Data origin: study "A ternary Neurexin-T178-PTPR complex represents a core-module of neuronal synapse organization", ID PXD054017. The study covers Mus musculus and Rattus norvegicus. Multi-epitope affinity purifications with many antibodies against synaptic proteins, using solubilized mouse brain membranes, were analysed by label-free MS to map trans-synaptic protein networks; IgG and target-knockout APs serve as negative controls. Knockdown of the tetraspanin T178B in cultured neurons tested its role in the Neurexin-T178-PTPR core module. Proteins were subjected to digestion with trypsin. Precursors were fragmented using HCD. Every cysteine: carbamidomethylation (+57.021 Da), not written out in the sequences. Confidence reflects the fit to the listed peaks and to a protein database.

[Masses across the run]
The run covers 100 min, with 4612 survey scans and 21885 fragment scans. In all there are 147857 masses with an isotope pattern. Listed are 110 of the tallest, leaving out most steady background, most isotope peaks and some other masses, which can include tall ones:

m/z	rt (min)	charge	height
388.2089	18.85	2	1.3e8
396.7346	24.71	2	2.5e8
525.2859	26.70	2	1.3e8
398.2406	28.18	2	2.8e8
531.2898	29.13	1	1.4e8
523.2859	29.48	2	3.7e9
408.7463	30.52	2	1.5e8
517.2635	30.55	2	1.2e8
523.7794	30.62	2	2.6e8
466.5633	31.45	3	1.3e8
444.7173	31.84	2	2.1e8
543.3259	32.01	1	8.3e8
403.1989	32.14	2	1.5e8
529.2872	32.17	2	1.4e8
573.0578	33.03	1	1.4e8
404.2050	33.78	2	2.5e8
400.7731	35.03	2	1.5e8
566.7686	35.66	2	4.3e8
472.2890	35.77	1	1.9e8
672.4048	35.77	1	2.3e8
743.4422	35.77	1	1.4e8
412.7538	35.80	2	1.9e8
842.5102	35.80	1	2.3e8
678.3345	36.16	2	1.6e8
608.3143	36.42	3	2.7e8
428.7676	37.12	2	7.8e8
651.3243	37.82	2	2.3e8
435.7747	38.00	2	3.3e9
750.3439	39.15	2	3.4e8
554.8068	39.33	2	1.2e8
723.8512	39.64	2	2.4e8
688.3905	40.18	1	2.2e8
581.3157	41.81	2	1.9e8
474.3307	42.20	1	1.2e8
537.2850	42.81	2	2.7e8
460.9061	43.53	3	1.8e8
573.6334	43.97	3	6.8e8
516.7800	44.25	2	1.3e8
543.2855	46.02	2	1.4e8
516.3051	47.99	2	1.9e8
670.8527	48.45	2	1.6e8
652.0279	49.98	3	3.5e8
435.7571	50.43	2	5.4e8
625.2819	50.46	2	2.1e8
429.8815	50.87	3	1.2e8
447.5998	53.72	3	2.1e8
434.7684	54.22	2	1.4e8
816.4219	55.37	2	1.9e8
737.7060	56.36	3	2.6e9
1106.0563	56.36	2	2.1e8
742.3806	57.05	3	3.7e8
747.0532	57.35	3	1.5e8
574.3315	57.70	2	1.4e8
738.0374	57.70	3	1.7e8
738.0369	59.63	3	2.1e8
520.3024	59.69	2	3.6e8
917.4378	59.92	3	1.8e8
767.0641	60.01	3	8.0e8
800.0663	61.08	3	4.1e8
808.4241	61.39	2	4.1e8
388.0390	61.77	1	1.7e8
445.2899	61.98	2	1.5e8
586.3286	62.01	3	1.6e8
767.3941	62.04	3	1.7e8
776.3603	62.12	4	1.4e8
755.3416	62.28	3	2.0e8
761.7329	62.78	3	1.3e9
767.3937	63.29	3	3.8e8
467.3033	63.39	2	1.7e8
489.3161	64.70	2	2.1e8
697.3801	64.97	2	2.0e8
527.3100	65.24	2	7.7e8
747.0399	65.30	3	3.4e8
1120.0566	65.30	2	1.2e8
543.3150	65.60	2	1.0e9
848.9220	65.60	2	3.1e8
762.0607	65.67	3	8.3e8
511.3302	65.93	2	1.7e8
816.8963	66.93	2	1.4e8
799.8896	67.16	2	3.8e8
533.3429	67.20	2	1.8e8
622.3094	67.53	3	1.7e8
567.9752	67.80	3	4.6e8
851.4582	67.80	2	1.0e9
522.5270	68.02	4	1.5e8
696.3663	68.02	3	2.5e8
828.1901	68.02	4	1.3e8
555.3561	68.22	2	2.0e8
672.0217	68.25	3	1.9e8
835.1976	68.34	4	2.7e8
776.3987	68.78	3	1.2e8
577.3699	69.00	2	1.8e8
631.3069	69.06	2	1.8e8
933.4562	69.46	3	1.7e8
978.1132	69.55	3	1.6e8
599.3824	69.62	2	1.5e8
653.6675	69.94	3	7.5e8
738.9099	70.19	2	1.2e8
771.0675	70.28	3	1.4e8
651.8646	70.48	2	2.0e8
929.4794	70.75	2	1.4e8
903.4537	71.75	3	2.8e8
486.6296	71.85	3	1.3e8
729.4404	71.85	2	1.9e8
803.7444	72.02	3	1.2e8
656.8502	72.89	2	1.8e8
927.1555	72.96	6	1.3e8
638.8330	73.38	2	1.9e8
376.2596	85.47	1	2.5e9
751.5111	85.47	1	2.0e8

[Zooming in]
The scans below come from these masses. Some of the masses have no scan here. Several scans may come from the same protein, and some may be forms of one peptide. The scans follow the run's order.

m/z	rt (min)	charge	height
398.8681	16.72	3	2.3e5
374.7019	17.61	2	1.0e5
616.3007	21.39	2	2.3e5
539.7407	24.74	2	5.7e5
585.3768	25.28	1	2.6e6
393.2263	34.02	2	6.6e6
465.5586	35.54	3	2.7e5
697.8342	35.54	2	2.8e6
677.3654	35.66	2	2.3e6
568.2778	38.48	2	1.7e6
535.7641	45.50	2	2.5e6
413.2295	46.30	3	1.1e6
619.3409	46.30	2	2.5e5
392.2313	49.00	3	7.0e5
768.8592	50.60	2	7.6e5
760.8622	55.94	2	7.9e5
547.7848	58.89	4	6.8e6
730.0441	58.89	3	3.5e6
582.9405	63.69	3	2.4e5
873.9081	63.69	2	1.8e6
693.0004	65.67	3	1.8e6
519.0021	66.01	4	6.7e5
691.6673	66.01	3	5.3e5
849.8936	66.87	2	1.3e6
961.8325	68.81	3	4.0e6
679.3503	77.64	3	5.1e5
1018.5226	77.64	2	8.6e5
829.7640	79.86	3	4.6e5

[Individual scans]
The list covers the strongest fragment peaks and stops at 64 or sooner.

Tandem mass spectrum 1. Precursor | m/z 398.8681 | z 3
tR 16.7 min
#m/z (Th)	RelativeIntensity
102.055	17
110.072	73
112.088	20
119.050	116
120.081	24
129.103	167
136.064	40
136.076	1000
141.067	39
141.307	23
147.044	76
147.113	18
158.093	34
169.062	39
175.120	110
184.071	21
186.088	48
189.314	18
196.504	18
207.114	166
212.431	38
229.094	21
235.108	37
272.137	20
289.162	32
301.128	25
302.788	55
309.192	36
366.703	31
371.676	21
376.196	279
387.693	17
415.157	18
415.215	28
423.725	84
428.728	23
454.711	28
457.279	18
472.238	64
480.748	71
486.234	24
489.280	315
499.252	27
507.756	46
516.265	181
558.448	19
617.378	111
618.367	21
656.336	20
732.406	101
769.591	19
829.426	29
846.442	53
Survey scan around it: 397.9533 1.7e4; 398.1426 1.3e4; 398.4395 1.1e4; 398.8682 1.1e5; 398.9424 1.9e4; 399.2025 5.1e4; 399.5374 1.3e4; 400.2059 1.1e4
Rank 1: YANNDKLSNR
Chance of being right: 99%
Protein: Large ribosomal subunit protein bL28m (Mrpl28, A6HD89, Rattus norvegicus)
Interpreted peaks: immonium R-NH3 = 112.088, immonium Y = 136.076, y1-NH3 = 158.093, y1 = 175.120, int AN = 186.088, a2 = 207.114, int NN = 229.094, b2 = 235.108, y2-NH3 = 272.137, y2 = 289.162, y5 2+ = 309.192, y6 2+ = 366.703, y3 = 376.196, int ANND = 415.157, y7-NH3 2+ = 415.215, y7 2+ = 423.725, y8-NH3 2+ = 472.238, y8 2+ = 480.748, y4 = 489.280, y9-NH3 2+ = 507.756, y9 2+ = 516.265, y5 = 617.378, y6 = 732.406, y7-NH3 = 829.426, y7 = 846.442

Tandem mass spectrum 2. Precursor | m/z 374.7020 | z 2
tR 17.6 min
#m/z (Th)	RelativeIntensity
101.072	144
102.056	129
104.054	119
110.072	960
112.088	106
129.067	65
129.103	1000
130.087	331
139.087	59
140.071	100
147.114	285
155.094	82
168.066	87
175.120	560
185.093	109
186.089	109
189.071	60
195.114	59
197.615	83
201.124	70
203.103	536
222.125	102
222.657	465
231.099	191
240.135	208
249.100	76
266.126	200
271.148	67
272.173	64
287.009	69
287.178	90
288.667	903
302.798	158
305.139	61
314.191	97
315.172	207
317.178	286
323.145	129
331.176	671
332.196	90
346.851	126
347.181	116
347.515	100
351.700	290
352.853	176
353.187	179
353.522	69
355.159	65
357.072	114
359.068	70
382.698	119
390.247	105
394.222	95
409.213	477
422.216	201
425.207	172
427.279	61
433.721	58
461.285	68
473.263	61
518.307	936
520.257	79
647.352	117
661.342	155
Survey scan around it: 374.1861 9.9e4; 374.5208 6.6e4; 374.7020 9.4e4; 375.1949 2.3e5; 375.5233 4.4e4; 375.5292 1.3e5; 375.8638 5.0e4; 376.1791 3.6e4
Rank 1: TEGGRTK
Chance of being right: 75%
Also possible: another sequence or form (prob. 25%)
Interpreted peaks: immonium E = 102.056, immonium R-NH3 = 112.088, y1-H2O = 129.103, y1-NH3 = 130.087, y1 = 147.114, a2 = 203.103, b2 = 231.099, y6-H2O 2+ = 315.172, y4 = 461.285, y5 = 518.307, y6 = 647.352

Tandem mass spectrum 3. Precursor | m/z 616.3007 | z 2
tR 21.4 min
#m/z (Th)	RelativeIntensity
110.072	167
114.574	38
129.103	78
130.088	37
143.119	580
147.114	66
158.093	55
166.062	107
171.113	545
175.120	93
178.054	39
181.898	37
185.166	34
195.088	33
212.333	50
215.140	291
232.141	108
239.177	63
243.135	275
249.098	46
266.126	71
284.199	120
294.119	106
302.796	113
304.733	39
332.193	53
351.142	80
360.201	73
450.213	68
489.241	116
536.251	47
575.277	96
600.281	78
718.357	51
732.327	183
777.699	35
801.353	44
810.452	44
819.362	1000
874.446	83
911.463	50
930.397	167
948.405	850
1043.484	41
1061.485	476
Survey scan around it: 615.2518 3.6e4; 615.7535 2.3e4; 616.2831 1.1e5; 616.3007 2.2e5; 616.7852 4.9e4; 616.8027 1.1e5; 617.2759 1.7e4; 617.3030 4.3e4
Rank 1: AVIESDQEQGR
Chance of being right: 99%
Protein: Secernin-1 (Scrn1, Q6AY84, Rattus norvegicus)
Interpreted peaks: a2 = 143.119, y1-NH3 = 158.093, b2 = 171.113, y1 = 175.120, int IE-CO = 215.140, y2 = 232.141, int IE = 243.135, b3 = 284.199, y3 = 360.201, y4 = 489.241, y5-NH3 = 600.281, y6 = 732.327, y7-H2O = 801.353, y7 = 819.362, y8-H2O = 930.397, y8 = 948.405, y9-H2O = 1043.484, y9 = 1061.485

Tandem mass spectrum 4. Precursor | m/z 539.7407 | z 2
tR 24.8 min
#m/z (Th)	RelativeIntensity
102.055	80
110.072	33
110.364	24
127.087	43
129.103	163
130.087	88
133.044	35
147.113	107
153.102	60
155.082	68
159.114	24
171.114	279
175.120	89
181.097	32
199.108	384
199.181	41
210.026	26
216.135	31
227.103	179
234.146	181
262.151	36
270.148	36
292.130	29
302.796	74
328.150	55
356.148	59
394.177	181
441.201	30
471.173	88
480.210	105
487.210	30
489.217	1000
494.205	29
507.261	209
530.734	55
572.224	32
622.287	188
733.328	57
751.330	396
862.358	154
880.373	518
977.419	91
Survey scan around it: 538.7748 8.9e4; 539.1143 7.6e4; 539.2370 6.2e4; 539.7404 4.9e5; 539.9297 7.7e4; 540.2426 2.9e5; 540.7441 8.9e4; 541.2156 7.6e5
Rank 1: TPEEDLCSK
Chance of being right: 99%
Protein: Large ribosomal subunit protein bL28m (Mrpl28, A6HD89, Rattus norvegicus)
Interpreted peaks: immonium E = 102.055, y1-H2O = 129.103, y1-NH3 = 130.087, immonium C(cam) = 133.044, y1 = 147.113, a2 = 171.114, b2-H2O = 181.097, b2 = 199.108, y2-H2O = 216.135, int PE = 227.103, y2 = 234.146, b3 = 328.150, int PEE = 356.148, y3 = 394.177, int PEED = 471.173, y8-H2O 2+ = 480.210, y8 2+ = 489.217, y4 = 507.261, prec-H2O 2+ = 530.734, b5 = 572.224, y5 = 622.287, y6 = 751.330, y7-H2O = 862.358, y7 = 880.373, y8 = 977.419

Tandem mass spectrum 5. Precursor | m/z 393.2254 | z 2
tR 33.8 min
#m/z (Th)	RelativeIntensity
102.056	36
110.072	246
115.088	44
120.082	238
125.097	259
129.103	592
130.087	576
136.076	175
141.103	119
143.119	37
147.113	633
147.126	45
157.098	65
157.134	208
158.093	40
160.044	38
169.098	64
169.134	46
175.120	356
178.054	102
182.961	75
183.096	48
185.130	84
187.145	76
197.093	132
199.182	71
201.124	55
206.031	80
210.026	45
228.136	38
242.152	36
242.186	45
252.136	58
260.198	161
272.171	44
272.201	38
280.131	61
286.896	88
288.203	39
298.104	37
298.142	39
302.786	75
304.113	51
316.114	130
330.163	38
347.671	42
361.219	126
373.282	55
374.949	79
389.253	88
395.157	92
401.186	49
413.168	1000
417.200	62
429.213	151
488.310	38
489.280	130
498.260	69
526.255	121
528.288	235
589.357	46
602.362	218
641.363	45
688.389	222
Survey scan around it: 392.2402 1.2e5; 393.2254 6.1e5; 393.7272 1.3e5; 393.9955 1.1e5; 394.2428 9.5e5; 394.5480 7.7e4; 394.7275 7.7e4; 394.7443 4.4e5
Rank 1: [Acetyl]-PGTDLLK
Chance of being right: 98%
Protein: Sphingosine-1-phosphate lyase 1 (Sgpl1, Q8R0X7, Mus musculus)
Interpreted peaks: y1-H2O = 129.103, y1-NH3 = 130.087, y1 = 147.113, a2 = 169.098, b2 = 197.093, y2-H2O = 242.186, y2 = 260.198, b3-H2O = 280.131, b3 = 298.142, y3 = 373.282, b4-H2O = 395.157, b4 = 413.168, y4 = 488.310, a5 = 498.260, b5 = 526.255, y5 = 589.357

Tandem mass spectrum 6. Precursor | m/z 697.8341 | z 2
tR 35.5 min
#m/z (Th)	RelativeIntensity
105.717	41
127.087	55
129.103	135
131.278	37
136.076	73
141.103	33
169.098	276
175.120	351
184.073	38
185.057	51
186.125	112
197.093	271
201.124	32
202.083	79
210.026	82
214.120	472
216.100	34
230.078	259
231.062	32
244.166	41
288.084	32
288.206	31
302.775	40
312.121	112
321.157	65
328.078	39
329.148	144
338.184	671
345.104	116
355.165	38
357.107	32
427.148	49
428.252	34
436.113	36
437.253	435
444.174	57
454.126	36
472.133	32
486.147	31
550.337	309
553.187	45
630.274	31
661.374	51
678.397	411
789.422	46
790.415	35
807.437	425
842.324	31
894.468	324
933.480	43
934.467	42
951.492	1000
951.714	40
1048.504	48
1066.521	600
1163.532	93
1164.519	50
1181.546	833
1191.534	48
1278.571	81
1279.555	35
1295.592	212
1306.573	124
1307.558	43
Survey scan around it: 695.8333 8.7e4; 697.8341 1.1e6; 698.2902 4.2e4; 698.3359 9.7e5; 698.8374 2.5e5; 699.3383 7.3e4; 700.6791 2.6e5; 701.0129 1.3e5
Rank 1: VNDDGSEQLVYR
Chance of being right: 99%
Protein: Copine-7 (Cpne7, H1UBN0, Rattus norvegicus)
Interpreted peaks: immonium Y = 136.076, y1 = 175.120, a2 = 186.125, b2-NH3 = 197.093, int ND-CO = 202.083, b2 = 214.120, int ND = 230.078, int DD = 231.062, int DDG = 288.084, b3-NH3 = 312.121, y2-NH3 = 321.157, b3 = 329.148, y2 = 338.184, int NDD = 345.104, b4-NH3 = 427.148, y3 = 437.253, b4 = 444.174, y4 = 550.337, y5-NH3 = 661.374, y5 = 678.397, y6-H2O = 789.422, y6-NH3 = 790.415, y6 = 807.437, y7 = 894.468, y8-H2O = 933.480, y8-NH3 = 934.467, y8 = 951.492, y9-H2O = 1048.504, y9 = 1066.521, y10-H2O = 1163.532, y10-NH3 = 1164.519, y10 = 1181.546, y11-NH3 = 1278.571, y11 = 1295.592

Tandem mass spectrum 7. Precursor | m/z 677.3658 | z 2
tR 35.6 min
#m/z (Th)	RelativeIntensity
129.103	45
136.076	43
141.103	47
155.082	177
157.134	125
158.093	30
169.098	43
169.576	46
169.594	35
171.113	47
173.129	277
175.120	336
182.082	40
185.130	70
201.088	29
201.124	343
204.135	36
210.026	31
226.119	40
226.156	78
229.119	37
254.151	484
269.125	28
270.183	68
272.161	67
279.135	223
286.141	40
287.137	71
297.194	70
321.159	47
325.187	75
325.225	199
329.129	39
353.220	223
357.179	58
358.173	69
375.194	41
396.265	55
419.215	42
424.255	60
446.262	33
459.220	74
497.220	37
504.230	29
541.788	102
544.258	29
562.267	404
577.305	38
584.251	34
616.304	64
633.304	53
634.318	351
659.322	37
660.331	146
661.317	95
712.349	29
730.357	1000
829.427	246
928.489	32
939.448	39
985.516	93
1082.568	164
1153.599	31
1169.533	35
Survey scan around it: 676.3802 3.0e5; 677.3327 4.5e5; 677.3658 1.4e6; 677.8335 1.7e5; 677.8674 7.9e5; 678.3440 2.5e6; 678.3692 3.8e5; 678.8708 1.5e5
Rank 1: TVAPGVVPAPCASK
Chance of being right: 99%
Protein: Copine-7 (Cpne7, H1UBN0, Rattus norvegicus)
Interpreted peaks: y1-H2O = 129.103, int AP-CO = 141.103, int PG = 155.082, int AP = 169.098, int VA = 171.113, a2 = 173.129, b2 = 201.124, int APG = 226.119, b3-H2O = 254.151, b3 = 272.161, int VAPG = 325.187, int APC = 329.129, int PGVV = 353.220, int PAPCA = 497.220, y11 2+ = 541.788, y5-H2O = 544.258, y5 = 562.267, y12 2+ = 577.305, int PAPCAS = 584.251, y6 = 633.304, y7-H2O = 712.349, y7 = 730.357, y8 = 829.427, y9 = 928.489, y10 = 985.516, y11 = 1082.568, y12 = 1153.599

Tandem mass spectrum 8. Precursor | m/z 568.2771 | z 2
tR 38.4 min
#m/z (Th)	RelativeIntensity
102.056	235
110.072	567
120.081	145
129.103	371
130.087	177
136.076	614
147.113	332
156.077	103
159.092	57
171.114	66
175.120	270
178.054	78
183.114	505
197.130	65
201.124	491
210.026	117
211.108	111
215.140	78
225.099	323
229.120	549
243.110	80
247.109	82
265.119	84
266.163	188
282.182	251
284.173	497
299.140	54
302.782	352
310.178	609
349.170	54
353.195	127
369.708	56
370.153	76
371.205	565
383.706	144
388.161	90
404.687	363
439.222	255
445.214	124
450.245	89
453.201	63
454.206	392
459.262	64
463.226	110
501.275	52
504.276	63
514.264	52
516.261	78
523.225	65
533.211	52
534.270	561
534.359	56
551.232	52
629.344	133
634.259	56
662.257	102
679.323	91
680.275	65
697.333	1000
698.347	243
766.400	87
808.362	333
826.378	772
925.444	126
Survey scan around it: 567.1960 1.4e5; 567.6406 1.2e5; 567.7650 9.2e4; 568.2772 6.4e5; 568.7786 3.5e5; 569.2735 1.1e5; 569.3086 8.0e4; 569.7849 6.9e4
Rank 1: [Gln->pyro-Glu]-QVVEYYSHK
Chance of being right: 99%
Protein: Copine-7 (Cpne7, H1UBN0, Rattus norvegicus)
Interpreted peaks: immonium E = 102.056, immonium H = 110.072, y1-H2O = 129.103, y1-NH3 = 130.087, immonium Y = 136.076, y1 = 147.113, a2 = 183.114, int VE-CO = 201.124, b2 = 211.108, int SH = 225.099, int VE = 229.120, y2-H2O = 266.163, a3 = 282.182, y2 = 284.173, b3 = 310.178, y5 2+ = 349.170, y3-H2O = 353.195, int YSH-H2O = 370.153, y3 = 371.205, int YSH = 388.161, y6-H2O 2+ = 404.687, b4 = 439.222, y7 2+ = 463.226, y4-H2O = 516.261, y4 = 534.270, y5-H2O = 679.323, y5 = 697.333, y6-H2O = 808.362, y6 = 826.378, y7 = 925.444

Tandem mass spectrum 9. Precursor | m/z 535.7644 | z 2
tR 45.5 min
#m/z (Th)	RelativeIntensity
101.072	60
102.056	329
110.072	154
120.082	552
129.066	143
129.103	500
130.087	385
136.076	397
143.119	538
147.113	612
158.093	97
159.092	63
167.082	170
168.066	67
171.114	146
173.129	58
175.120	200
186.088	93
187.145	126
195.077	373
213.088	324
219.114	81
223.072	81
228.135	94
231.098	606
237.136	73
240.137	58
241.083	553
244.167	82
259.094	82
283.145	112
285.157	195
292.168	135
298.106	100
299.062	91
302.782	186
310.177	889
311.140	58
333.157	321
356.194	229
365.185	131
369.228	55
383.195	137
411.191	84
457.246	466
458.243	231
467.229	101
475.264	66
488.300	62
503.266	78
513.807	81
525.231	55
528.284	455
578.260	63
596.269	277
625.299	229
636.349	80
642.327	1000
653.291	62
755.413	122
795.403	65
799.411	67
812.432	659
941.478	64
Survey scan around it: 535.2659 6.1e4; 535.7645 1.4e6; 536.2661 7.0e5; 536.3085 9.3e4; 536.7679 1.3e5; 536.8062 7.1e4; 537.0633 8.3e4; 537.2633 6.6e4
Rank 1: EEGLNAFYK
Chance of being right: 99%
Protein: Solute carrier family 25 member 3 (Slc25a3, Q8VEM8, Mus musculus)
Interpreted peaks: a1 = 102.056, immonium F = 120.082, y1-H2O = 129.103, y1-NH3 = 130.087, immonium Y = 136.076, int GL-CO = 143.119, y1 = 147.113, int NA-CO = 158.093, int GL = 171.114, int NA = 186.088, int AF = 219.114, int LN = 228.135, a2 = 231.098, b2-H2O = 241.083, b2 = 259.094, int FY-CO = 283.145, int GLN = 285.157, y2-H2O = 292.168, b3-H2O = 298.106, y2 = 310.177, int FY = 311.140, int NAF = 333.157, int GLNA = 356.194, b4-H2O = 411.191, y3 = 457.246, b5-H2O = 525.231, y4 = 528.284, b6-H2O = 596.269, y5-NH3 = 625.299, y5 = 642.327, y6 = 755.413, y7-NH3 = 795.403, y7 = 812.432, y8 = 941.478

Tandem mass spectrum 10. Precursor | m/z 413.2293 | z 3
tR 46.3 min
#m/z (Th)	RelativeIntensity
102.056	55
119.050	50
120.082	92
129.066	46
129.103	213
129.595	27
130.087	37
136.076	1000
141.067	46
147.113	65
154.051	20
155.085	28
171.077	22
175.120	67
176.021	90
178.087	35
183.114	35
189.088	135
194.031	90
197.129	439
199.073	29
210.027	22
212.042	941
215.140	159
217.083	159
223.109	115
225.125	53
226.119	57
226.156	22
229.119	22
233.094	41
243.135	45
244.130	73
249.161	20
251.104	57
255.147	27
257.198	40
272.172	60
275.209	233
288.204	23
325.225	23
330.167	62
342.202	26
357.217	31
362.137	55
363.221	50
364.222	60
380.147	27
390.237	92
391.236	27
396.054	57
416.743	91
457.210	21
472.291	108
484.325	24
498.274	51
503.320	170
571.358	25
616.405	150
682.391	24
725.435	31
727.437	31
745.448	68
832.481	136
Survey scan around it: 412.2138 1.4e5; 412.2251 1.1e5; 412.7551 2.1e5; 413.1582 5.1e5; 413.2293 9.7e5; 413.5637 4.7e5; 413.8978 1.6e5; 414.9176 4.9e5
Rank 1: ELYSEILDKK
Chance of being right: 99%
Protein: Large ribosomal subunit protein bL28m (Mrpl28, A6HD89, Rattus norvegicus)
Interpreted peaks: a1 = 102.056, y1-H2O = 129.103, y2-NH3 2+ = 129.595, y1-NH3 = 130.087, immonium Y = 136.076, y1 = 147.113, int SE-CO = 189.088, int SE-H2O = 199.073, a2 = 215.140, int SE = 217.083, int YS-CO = 223.109, b2-H2O = 225.125, int LD = 229.119, int YS-H2O = 233.094, b2 = 243.135, int DK = 244.130, int YS = 251.104, y2-H2O = 257.198, y2 = 275.209, int SEI = 330.167, int ILD = 342.202, int LDK = 357.217, int YSE-H2O = 362.137, y6-H2O 2+ = 364.222, int YSE = 380.147, y3 = 390.237, y7 2+ = 416.743, y8 2+ = 498.274, y4 = 503.320, y5 = 616.405, y6-H2O = 727.437, y6 = 745.448, y7 = 832.481

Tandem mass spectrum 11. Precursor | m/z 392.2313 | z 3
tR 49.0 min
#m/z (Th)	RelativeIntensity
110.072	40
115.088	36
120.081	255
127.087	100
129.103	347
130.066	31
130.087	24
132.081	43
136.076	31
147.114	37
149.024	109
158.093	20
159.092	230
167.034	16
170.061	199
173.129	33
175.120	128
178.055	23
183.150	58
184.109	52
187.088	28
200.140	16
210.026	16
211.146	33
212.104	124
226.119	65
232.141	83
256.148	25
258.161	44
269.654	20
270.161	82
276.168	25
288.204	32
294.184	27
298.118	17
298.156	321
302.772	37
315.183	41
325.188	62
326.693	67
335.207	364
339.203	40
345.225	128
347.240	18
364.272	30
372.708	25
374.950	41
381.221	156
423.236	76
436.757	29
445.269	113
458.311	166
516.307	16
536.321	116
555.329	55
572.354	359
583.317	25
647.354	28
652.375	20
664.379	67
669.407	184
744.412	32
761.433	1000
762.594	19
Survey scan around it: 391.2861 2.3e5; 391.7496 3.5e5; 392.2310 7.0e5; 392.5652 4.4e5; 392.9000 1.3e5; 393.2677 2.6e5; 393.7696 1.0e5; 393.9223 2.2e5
Rank 1: VWKPQLFTR
Chance of being right: 99%
Protein: Large ribosomal subunit protein bL28m (Mrpl28, A6HD89, Rattus norvegicus)
Interpreted peaks: immonium F = 120.081, y1-NH3 = 158.093, immonium W = 159.092, y1 = 175.120, a2 = 258.161, y2 = 276.168, int PQL = 339.203, y6-NH3 2+ = 372.708, y6 2+ = 381.221, y3 = 423.236, y7-NH3 2+ = 436.757, y7 2+ = 445.269, y4 = 536.321, y5-NH3 = 647.354, y5 = 664.379, y6-NH3 = 744.412, y6 = 761.433
Further peaks fit a co-eluting peptide: LPNLLGR (2+), giving b2 = 211.146, y2 = 232.141, b3 = 325.188, y3 = 345.225, y4 = 458.311, y5 = 572.354, y6 = 669.407

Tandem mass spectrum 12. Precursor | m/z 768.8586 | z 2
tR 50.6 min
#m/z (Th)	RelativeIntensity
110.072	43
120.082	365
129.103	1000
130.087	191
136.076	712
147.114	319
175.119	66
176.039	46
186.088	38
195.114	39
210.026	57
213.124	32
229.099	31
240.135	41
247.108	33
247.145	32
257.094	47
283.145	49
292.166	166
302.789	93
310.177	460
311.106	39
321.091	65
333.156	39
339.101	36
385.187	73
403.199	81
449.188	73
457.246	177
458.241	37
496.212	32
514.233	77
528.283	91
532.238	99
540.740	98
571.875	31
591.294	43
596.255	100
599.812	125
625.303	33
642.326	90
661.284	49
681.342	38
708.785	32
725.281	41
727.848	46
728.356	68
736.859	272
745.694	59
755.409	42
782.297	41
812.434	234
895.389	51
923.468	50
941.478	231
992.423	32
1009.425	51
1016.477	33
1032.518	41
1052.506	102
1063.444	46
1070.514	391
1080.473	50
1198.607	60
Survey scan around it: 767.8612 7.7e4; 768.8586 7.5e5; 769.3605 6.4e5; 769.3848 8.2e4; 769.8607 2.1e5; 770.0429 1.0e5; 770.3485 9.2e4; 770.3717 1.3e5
Relative to scan 9, this peptide measures about 466.19 Da heavier. Recurring here: scan 9's y1, y2, y3, y4, y5, y6, y7 and y8. Moved by the same mass: that scan's b2 to 725.281 (b5 here).
Rank 1: [Formyl]-M[Oxidation]YKEEGLNAFYK
Chance of being right: 90%
Protein: Solute carrier family 25 member 3 (Slc25a3, Q8VEM8, Mus musculus)
Interpreted peaks: immonium F = 120.082, y1-H2O = 129.103, y1-NH3 = 130.087, immonium Y = 136.076, y1 = 147.114, b1 = 176.039, int NA = 186.088, y2-H2O = 292.166, y2 = 310.177, a2 = 311.106, b2-H2O = 321.091, int NAF = 333.156, b2 = 339.101, b3-CH4SO = 403.199, b3-H2O = 449.188, y3 = 457.246, b8-H2O 2+ = 496.212, y4 = 528.283, b4-CH4SO = 532.238, b9 2+ = 540.740, y10-NH3 2+ = 591.294, y10 2+ = 599.812, y5-NH3 = 625.303, y5 = 642.326, b5-CH4SO = 661.284, y11 2+ = 681.342, b5 = 725.281, prec-CH4SO 2+ = 736.859, y6 = 755.409, b6 = 782.297, y7 = 812.434, b7 = 895.389, y8-H2O = 923.468, y8 = 941.478, b8-NH3 = 992.423, b8 = 1009.425, b9-CH4SO = 1016.477, y9-H2O = 1052.506, b9-NH3 = 1063.444, y9 = 1070.514, b9 = 1080.473, y10 = 1198.607

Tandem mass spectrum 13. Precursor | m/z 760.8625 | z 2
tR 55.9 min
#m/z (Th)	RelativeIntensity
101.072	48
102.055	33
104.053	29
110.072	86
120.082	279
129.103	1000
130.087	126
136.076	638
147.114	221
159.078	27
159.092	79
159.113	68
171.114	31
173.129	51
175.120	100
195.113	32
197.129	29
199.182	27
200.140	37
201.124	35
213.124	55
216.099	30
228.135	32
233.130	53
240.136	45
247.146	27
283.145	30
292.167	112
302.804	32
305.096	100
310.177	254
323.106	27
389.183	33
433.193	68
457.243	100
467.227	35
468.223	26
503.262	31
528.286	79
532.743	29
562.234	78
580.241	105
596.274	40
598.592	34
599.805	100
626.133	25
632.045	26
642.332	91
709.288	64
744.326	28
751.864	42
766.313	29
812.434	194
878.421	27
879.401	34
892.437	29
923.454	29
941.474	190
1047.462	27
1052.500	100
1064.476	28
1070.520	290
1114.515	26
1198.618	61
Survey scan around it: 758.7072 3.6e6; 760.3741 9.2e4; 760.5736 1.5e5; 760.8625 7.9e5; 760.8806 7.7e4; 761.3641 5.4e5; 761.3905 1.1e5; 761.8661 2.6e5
Relative to scan 12, this peptide measures about 15.99 Da lighter. Shared peaks include scan 12's y3, y4, y5, y7, y8, y9, y10 and y10 2+. Moved by the same mass: scan 12's b2 to 323.106, b5 to 709.288, b6 to 766.313, b7 to 879.401, b9 to 1064.476.
Rank 1: [Formyl]-MYKEEGLNAFYK
Chance of being right: 80%
Also possible: another sequence or form (prob. 20%)
Protein: Solute carrier family 25 member 3 (Slc25a3, Q8VEM8, Mus musculus), if the peptide is right
Interpreted peaks: immonium E = 102.055, immonium M = 104.053, immonium F = 120.082, y1-H2O = 129.103, y1-NH3 = 130.087, immonium Y = 136.076, y1 = 147.114, int GL = 171.114, int LN-CO = 200.140, int LN = 228.135, y2-H2O = 292.167, b2-H2O = 305.096, y2 = 310.177, b2 = 323.106, b3-H2O = 433.193, y3 = 457.243, y4 = 528.286, b9 2+ = 532.743, b4-H2O = 562.234, b4 = 580.241, y10 2+ = 599.805, y5 = 642.332, b5 = 709.288, prec-H2O 2+ = 751.864, b6 = 766.313, y7 = 812.434, b7 = 879.401, y8-H2O = 923.454, y8 = 941.474, b9-NH3 = 1047.462, y9-H2O = 1052.500, b9 = 1064.476, y9 = 1070.520, y10 = 1198.618

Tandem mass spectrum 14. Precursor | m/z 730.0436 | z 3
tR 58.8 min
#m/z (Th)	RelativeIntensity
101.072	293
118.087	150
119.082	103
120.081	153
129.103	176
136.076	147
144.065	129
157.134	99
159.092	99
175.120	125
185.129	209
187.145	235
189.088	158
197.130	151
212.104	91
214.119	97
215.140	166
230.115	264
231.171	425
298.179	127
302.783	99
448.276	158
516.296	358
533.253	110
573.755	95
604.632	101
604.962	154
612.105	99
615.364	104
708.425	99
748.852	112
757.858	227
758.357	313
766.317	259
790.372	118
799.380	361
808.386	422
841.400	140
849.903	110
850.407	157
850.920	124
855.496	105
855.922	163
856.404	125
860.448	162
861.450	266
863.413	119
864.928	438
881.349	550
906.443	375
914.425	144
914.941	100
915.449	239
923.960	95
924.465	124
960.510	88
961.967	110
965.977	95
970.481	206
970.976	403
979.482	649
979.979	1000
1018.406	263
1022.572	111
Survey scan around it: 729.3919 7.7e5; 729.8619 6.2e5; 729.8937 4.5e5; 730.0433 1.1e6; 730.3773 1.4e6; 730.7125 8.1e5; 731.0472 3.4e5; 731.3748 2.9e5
Rank 1: TMDRFDDHKGPTITLTQIV
Chance of being right: 99%
Protein: V-type proton ATPase subunit S1 (Atp6ap1, Q9R1Q9, Mus musculus)
Interpreted peaks: immonium Q = 101.072, y1 = 118.087, immonium F = 120.081, int TI-CO = 187.145, int TI-H2O = 197.130, int TQ-H2O = 212.104, int TI = 215.140, int TQ = 230.115, y2 = 231.171, b9 2+ = 573.755, b13-H2O 2+ = 748.852, b13 2+ = 757.858, b13 2+ isotope = 758.357, b6 = 766.317, b14-H2O 2+ = 799.380, b14 2+ = 808.386, b15-H2O 2+ = 855.922, b15-NH3 2+ = 856.404, b15 2+ = 864.928, b7 = 881.349, b16-H2O 2+ = 906.443, b16 2+ = 915.449, b17-H2O 2+ = 970.481, b17-NH3 2+ = 970.976, b17 2+ = 979.482, b17 2+ isotope = 979.979, b8 = 1018.406

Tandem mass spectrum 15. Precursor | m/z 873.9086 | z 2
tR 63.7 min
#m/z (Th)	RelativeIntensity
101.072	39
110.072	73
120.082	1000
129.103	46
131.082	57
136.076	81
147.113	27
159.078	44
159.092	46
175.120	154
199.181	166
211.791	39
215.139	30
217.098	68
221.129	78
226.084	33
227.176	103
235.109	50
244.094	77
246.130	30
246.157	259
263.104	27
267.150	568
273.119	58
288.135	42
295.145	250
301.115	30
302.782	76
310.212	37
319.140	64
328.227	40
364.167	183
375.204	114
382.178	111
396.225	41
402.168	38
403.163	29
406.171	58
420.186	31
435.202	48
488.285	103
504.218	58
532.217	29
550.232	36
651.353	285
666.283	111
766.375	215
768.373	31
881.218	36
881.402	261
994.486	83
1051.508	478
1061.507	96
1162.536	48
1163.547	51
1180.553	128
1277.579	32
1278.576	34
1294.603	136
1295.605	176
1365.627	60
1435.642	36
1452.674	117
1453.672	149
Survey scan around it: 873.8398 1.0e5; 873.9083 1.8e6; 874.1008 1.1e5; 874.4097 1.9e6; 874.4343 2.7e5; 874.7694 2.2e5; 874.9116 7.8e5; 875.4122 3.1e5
Rank 1: FFSANEGLDDYLEAR
Chance of being right: 99%
Protein: Transmembrane protein 151A (Tmem151a, Q6GQT5, Mus musculus)
Interpreted peaks: immonium F = 120.082, int SA-CO = 131.082, immonium Y = 136.076, int SA = 159.078, y1 = 175.120, int FS-H2O = 217.098, int NE-H2O = 226.084, int FS = 235.109, int NE = 244.094, y2 = 246.157, a2 = 267.150, int SAN = 273.119, b2 = 295.145, int NEG = 301.115, b3-H2O = 364.167, y3 = 375.204, b3 = 382.178, int FSAN = 420.186, b4-H2O = 435.202, y4 = 488.285, b5-NH3 = 550.232, y5 = 651.353, y6 = 766.375, y7 = 881.402, y8 = 994.486, y9 = 1051.508, y10-H2O = 1162.536, y10-H2O isotope = 1163.547, y10 = 1180.553, y11-NH3 = 1277.579, y11-NH3 isotope = 1278.576, y11 = 1294.603, y11 isotope = 1295.605, y12 = 1365.627, y13-NH3 = 1435.642, y13 = 1452.674, y13 isotope = 1453.672

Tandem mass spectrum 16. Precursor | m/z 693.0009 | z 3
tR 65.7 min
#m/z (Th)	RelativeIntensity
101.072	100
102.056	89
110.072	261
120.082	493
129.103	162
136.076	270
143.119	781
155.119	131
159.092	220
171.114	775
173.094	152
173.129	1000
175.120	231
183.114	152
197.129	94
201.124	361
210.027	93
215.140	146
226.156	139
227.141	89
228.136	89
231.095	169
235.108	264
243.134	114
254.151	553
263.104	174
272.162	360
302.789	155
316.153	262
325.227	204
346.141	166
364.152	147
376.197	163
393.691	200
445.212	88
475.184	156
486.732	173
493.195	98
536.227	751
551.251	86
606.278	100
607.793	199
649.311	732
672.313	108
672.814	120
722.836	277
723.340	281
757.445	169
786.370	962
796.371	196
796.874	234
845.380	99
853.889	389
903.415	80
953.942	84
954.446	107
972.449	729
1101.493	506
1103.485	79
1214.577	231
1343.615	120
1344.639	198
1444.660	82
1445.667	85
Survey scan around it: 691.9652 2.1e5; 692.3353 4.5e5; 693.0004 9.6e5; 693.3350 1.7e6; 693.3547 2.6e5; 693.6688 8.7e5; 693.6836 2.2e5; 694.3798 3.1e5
Rank 1: VATVDFTELEWHICSNR
Chance of being right: 99%
Protein: Transmembrane protein 151A (Tmem151a, Q6GQT5, Mus musculus)
Interpreted peaks: immonium E = 102.056, immonium H = 110.072, immonium F = 120.082, a2 = 143.119, immonium W = 159.092, b2 = 171.114, int AT = 173.094, int TV-CO = 173.129, y1 = 175.120, int TV-H2O = 183.114, int TV = 201.124, int EL-CO = 215.140, int DF-CO = 235.108, int EL = 243.134, b3-H2O = 254.151, int DF = 263.104, b3 = 272.162, y5-H2O 2+ = 316.153, int DFT-H2O = 346.141, int DFT = 364.152, y3 = 376.197, y6 2+ = 393.691, y7 2+ = 486.732, int DFTE = 493.195, y4 = 536.227, y8 2+ = 551.251, y9 2+ = 607.793, y5 = 649.311, y10 2+ = 672.313, y10 2+ isotope = 672.814, y11 2+ = 722.836, y11 2+ isotope = 723.340, y6 = 786.370, y12 2+ = 796.371, y12 2+ isotope = 796.874, y13-NH3 2+ = 845.380, y13 2+ = 853.889, y14 2+ = 903.415, y15 2+ = 953.942, y7-H2O = 954.446, y7 = 972.449, y8 = 1101.493, y9 = 1214.577, y10 = 1343.615, y11 = 1444.660, y11 isotope = 1445.667

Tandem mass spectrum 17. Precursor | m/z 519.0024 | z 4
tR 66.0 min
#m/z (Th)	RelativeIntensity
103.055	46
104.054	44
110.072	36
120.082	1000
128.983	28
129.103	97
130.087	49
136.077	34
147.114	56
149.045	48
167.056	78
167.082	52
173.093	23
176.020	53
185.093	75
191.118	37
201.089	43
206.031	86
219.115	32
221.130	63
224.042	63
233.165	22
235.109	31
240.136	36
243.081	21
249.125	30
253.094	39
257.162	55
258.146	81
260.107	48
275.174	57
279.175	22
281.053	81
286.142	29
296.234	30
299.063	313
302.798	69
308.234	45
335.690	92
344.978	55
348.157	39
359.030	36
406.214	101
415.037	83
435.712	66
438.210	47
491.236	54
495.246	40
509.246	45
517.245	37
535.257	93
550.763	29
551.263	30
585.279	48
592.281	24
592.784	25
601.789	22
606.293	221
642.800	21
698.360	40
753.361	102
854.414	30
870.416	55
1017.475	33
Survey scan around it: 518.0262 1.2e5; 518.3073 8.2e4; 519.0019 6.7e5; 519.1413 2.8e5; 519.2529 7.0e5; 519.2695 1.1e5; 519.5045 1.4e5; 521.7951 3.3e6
Rank 1: GKHDFIGDFTTTFAEMQK
Chance of being right: 99%
Protein: Copine-7 (Cpne7, H1UBN0, Rattus norvegicus)
Interpreted peaks: immonium M = 104.054, immonium H = 110.072, immonium F = 120.082, y1-H2O = 129.103, y1-NH3 = 130.087, y1 = 147.114, int AE-CO = 173.093, int FA-CO = 191.118, int AE = 201.089, int FA = 219.115, int FT-CO = 221.130, int FT = 249.125, int HD = 253.094, y2-H2O = 257.162, y2-NH3 = 258.146, int MQ = 260.107, y2 = 275.174, int IGD = 286.142, int FAE = 348.157, y3 = 406.214, b8 2+ = 435.712, b4 = 438.210, b9 2+ = 509.246, y4-H2O = 517.245, y4 = 535.257, b10-H2O 2+ = 550.763, b10-NH3 2+ = 551.263, b5 = 585.279, y5 = 606.293, b6 = 698.360, y6 = 753.361, y7 = 854.414, b8 = 870.416, b9 = 1017.475

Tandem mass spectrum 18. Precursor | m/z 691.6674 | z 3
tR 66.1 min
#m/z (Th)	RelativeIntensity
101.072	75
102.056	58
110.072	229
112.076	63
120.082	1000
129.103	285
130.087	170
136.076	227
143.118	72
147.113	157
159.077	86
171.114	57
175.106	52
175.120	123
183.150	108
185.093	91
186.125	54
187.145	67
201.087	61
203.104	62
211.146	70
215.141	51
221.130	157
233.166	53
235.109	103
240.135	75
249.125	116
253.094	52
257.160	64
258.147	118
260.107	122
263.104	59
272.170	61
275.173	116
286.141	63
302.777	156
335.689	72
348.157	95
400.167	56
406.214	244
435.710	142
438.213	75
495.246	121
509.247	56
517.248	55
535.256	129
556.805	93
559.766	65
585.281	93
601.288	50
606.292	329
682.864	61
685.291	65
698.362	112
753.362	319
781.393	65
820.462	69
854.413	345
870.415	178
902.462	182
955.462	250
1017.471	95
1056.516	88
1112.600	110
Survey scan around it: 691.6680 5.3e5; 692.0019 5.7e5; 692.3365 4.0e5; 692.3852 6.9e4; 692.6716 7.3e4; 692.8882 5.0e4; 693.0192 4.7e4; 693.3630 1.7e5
The same neutral mass as scan 17, in a different charge state and at about the same time. Recurring here: scan 17's b9 2+, y1, y2, y3, y4, y5, y6 and y7.
Rank 1: GKHDFIGDFTTTFAEMQK
Chance of being right: 99%
Protein: Copine-7 (Cpne7, H1UBN0, Rattus norvegicus)
Interpreted peaks: immonium Q = 101.072, immonium E = 102.056, immonium H = 110.072, immonium F = 120.082, y1-H2O = 129.103, y1-NH3 = 130.087, int IG-CO = 143.118, y1 = 147.113, int IG = 171.114, int TT-H2O = 185.093, b2 = 186.125, int AE = 201.087, int TT = 203.104, int FT-CO = 221.130, int DF-CO = 235.109, int FT = 249.125, int HD = 253.094, y2-H2O = 257.160, y2-NH3 = 258.147, int MQ = 260.107, int DF = 263.104, y2 = 275.173, int IGD = 286.141, int FAE = 348.157, y3 = 406.214, b8 2+ = 435.710, b4 = 438.213, b9 2+ = 509.247, y4-H2O = 517.248, y4 = 535.256, b10 2+ = 559.766, b5 = 585.281, b11-H2O 2+ = 601.288, y5 = 606.292, b6 = 698.362, y6 = 753.362, y7 = 854.413, b8 = 870.415, y8 = 955.462, b9 = 1017.471, y9 = 1056.516

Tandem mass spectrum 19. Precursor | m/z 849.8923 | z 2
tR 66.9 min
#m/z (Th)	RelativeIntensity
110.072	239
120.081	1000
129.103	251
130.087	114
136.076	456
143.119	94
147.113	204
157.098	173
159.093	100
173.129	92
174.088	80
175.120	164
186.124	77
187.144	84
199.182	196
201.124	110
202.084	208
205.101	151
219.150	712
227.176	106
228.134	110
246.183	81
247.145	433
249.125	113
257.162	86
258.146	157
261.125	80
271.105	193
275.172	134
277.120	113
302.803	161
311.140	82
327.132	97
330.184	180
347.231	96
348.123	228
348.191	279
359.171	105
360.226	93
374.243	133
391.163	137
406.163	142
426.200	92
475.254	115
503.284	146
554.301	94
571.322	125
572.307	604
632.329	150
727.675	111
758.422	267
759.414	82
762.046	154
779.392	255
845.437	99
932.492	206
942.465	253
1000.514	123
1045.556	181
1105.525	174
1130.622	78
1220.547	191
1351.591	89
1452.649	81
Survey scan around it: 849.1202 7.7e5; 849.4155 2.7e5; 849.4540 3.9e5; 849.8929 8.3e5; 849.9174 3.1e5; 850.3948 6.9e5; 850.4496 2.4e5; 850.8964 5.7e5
Rank 1: VFTMDYYFEEVQK
Chance of being right: 99%
Protein: Copine-7 (Cpne7, H1UBN0, Rattus norvegicus)
Interpreted peaks: immonium F = 120.081, y1-H2O = 129.103, y1-NH3 = 130.087, immonium Y = 136.076, y1 = 147.113, a2 = 219.150, int VQ = 228.134, b2 = 247.145, int FT = 249.125, y2-H2O = 257.162, y2-NH3 = 258.146, y2 = 275.172, int FE = 277.120, int YF = 311.140, b3-H2O = 330.184, int TMD = 348.123, b3 = 348.191, y3 = 374.243, int FEE = 406.163, y4 = 503.284, y5 = 632.329, y6 = 779.392, y7 = 942.465, y8 = 1105.525, y9 = 1220.547, y10 = 1351.591, y11 = 1452.649

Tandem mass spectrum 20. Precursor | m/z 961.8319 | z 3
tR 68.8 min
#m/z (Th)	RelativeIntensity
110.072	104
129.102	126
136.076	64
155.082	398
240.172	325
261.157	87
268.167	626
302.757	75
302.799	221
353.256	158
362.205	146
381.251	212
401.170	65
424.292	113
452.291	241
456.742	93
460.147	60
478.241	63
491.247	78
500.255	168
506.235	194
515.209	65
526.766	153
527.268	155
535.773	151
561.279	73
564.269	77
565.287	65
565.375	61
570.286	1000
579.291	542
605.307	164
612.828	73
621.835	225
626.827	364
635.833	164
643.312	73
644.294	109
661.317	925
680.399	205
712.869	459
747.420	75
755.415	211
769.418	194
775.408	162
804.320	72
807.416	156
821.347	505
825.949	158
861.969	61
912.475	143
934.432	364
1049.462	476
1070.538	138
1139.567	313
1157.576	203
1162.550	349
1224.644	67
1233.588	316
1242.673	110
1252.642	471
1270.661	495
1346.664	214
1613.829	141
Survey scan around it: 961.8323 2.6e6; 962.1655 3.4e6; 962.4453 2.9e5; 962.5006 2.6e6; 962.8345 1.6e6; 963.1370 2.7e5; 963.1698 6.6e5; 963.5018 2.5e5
Rank 1: [Gln->pyro-Glu]-QVASHVGLHSASIPGILALDLCPSDTNK
Chance of being right: 99%
Protein: Pre-mRNA-processing factor 19 (Prpf19, Q99KP6, Mus musculus)
Interpreted peaks: immonium H = 110.072, y1-H2O = 129.102, int PG = 155.082, y2 = 261.157, int IPG = 268.167, y3 = 362.205, int IPGI = 381.251, int PSDT = 401.170, int PGILA = 452.291, b9 2+ = 456.742, a5 = 478.241, b10-H2O 2+ = 491.247, b10 2+ = 500.255, b5 = 506.235, int PSDTN = 515.209, b11-H2O 2+ = 526.766, b11-NH3 2+ = 527.268, b11 2+ = 535.773, y5 = 564.269, int PGILAL = 565.375, b12-H2O 2+ = 570.286, b12 2+ = 579.291, b6 = 605.307, b13-H2O 2+ = 626.827, b13 2+ = 635.833, y6-H2O = 643.312, y6-NH3 = 644.294, y6 = 661.317, b15 2+ = 712.869, a8 = 747.420, b16 2+ = 769.418, b8 = 775.408, y7-NH3 = 804.320, y15 2+ = 807.416, y7 = 821.347, b17 2+ = 825.949, b9 = 912.475, y8 = 934.432, y9 = 1049.462, b11 = 1070.538, b12-H2O = 1139.567, b12 = 1157.576, y10 = 1162.550, y11 = 1233.588, b13-H2O = 1252.642, b13 = 1270.661, y12 = 1346.664, y15 = 1613.829

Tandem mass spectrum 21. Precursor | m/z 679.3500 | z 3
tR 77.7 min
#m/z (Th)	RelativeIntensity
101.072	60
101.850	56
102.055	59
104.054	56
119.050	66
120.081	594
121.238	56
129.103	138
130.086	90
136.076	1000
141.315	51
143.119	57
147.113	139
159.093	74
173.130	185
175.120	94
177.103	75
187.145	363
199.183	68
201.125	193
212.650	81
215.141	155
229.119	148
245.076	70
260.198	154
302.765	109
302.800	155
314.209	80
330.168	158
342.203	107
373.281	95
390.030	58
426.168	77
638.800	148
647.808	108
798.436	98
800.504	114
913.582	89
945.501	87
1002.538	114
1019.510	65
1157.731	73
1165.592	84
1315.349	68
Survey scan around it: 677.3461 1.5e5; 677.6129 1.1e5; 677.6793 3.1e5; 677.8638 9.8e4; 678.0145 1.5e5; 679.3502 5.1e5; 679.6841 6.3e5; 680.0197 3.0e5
Rank 1: TLDLIDEAYGFDFYILK
Chance of being right: 99%
Protein: Large ribosomal subunit protein bL28m (Mrpl28, A6HD89, Rattus norvegicus)
Interpreted peaks: immonium E = 102.055, immonium F = 120.081, y1-H2O = 129.103, y1-NH3 = 130.086, immonium Y = 136.076, y1 = 147.113, y3 2+ = 187.145, int LD-CO = 201.125, b2 = 215.141, int LD = 229.119, int DE = 245.076, y2 = 260.198, b3 = 330.168, int LDL = 342.203, y3 = 373.281, int DFY = 426.168, y6 = 798.436, y7 = 945.501, y8 = 1002.538, y9 = 1165.592

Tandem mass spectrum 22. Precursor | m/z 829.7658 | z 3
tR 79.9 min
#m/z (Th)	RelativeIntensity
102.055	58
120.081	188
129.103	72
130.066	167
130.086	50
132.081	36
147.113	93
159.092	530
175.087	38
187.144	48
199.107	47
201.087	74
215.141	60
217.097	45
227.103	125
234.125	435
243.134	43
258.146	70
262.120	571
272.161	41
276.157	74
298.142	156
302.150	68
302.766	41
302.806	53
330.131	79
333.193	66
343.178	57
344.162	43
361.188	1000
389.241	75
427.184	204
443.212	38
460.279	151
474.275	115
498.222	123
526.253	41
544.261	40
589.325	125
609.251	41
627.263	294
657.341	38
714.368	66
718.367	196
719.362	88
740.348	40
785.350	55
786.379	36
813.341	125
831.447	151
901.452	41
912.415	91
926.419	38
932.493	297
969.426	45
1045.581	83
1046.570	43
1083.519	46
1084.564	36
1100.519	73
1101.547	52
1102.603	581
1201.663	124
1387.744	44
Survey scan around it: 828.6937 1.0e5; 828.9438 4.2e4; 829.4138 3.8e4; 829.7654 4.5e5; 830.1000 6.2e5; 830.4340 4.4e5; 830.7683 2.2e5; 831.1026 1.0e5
Rank 1: NFVIPEAEAEWVGLTLEEALEK
Chance of being right: 99%
Protein: Large ribosomal subunit protein bL28m (Mrpl28, A6HD89, Rattus norvegicus)
Interpreted peaks: immonium E = 102.055, immonium F = 120.081, y1-H2O = 129.103, y2-NH3 2+ = 130.066, y1-NH3 = 130.086, y1 = 147.113, immonium W = 159.092, int LT-CO = 187.144, int PE-CO = 199.107, int EA = 201.087, int LT = 215.141, int PE = 227.103, a2 = 234.125, int LE = 243.134, y2-H2O = 258.146, b2 = 262.120, int GLT = 272.161, y2 = 276.157, int PEA = 298.142, int EAE = 330.131, a3 = 333.193, b3-H2O = 343.178, b3-NH3 = 344.162, b3 = 361.188, y3 = 389.241, int PEAE = 427.184, int LEEA = 443.212, y4 = 460.279, b4 = 474.275, int PEAEA = 498.222, y5 = 589.325, int PEAEAE = 627.263, y6 = 718.367, y7 = 831.447, y8 = 932.493, y9 = 1045.581, b10-NH3 = 1083.519, b10 = 1100.519, y10 = 1102.603, y11 = 1201.663, y12 = 1387.744

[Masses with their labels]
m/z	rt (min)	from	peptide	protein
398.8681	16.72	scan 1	YANNDKLSNR	Mrpl28
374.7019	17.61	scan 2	TEGGRTK (uncertain)	-
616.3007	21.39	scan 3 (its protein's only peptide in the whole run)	AVIESDQEQGR	Scrn1 (rests on one peptide)
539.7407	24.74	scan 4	TPEEDLCSK	Mrpl28
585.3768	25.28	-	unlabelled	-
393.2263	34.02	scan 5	[Acetyl]-PGTDLLK	Sgpl1
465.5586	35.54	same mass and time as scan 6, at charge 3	VNDDGSEQLVYR	Cpne7
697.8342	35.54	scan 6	VNDDGSEQLVYR	Cpne7
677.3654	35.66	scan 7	TVAPGVVPAPCASK	Cpne7
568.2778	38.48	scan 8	[Gln->pyro-Glu]-QVVEYYSHK	Cpne7
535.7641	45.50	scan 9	EEGLNAFYK	Slc25a3
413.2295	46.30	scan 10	ELYSEILDKK	Mrpl28
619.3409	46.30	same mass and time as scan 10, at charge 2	ELYSEILDKK	Mrpl28
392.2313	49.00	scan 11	VWKPQLFTR	Mrpl28
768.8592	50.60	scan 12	[Formyl]-M[Oxidation]YKEEGLNAFYK	Slc25a3
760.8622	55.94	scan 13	[Formyl]-MYKEEGLNAFYK (uncertain)	Slc25a3, if the peptide is right
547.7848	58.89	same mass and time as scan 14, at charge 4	TMDRFDDHKGPTITLTQIV	Atp6ap1
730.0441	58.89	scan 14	TMDRFDDHKGPTITLTQIV	Atp6ap1
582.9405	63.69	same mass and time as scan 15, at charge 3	FFSANEGLDDYLEAR	Tmem151a
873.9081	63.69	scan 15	FFSANEGLDDYLEAR	Tmem151a
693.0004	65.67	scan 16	VATVDFTELEWHICSNR	Tmem151a
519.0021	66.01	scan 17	GKHDFIGDFTTTFAEMQK	Cpne7
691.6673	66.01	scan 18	GKHDFIGDFTTTFAEMQK	Cpne7
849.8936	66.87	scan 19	VFTMDYYFEEVQK	Cpne7
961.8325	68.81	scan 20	[Gln->pyro-Glu]-QVASHVGLHSASIPGILALDLCPSDTNK	Prpf19
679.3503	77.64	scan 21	TLDLIDEAYGFDFYILK	Mrpl28
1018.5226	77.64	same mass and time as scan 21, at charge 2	TLDLIDEAYGFDFYILK	Mrpl28
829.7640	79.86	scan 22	NFVIPEAEAEWVGLTLEEALEK	Mrpl28

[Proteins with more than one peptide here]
- Scans 1, 4, 10, 11, 21 and 22: 6 peptides of Large ribosomal subunit protein bL28m (Mrpl28, A6HD89, Rattus norvegicus). These scans cover residues 91-100, 104-122, 131-156 and 193-214 of its 257 residues.
- Scans 6, 7, 8, 17, 18 and 19: 5 peptides of Copine-7 (Cpne7, H1UBN0, Rattus norvegicus). These scans cover residues 8-21, 74-86, 182-193, 235-252 and 528-536 of its 556 residues.
- Scans 9 and 12: 2 peptides of Solute carrier family 25 member 3 (Slc25a3, Q8VEM8, Mus musculus). These scans cover residues 202-213 of its 357 residues. Scan 13 may belong here too.
- Scans 15 and 16: 2 peptides of Transmembrane protein 151A (Tmem151a, Q6GQT5, Mus musculus). These scans cover residues 242-256 and 338-354 of its 468 residues.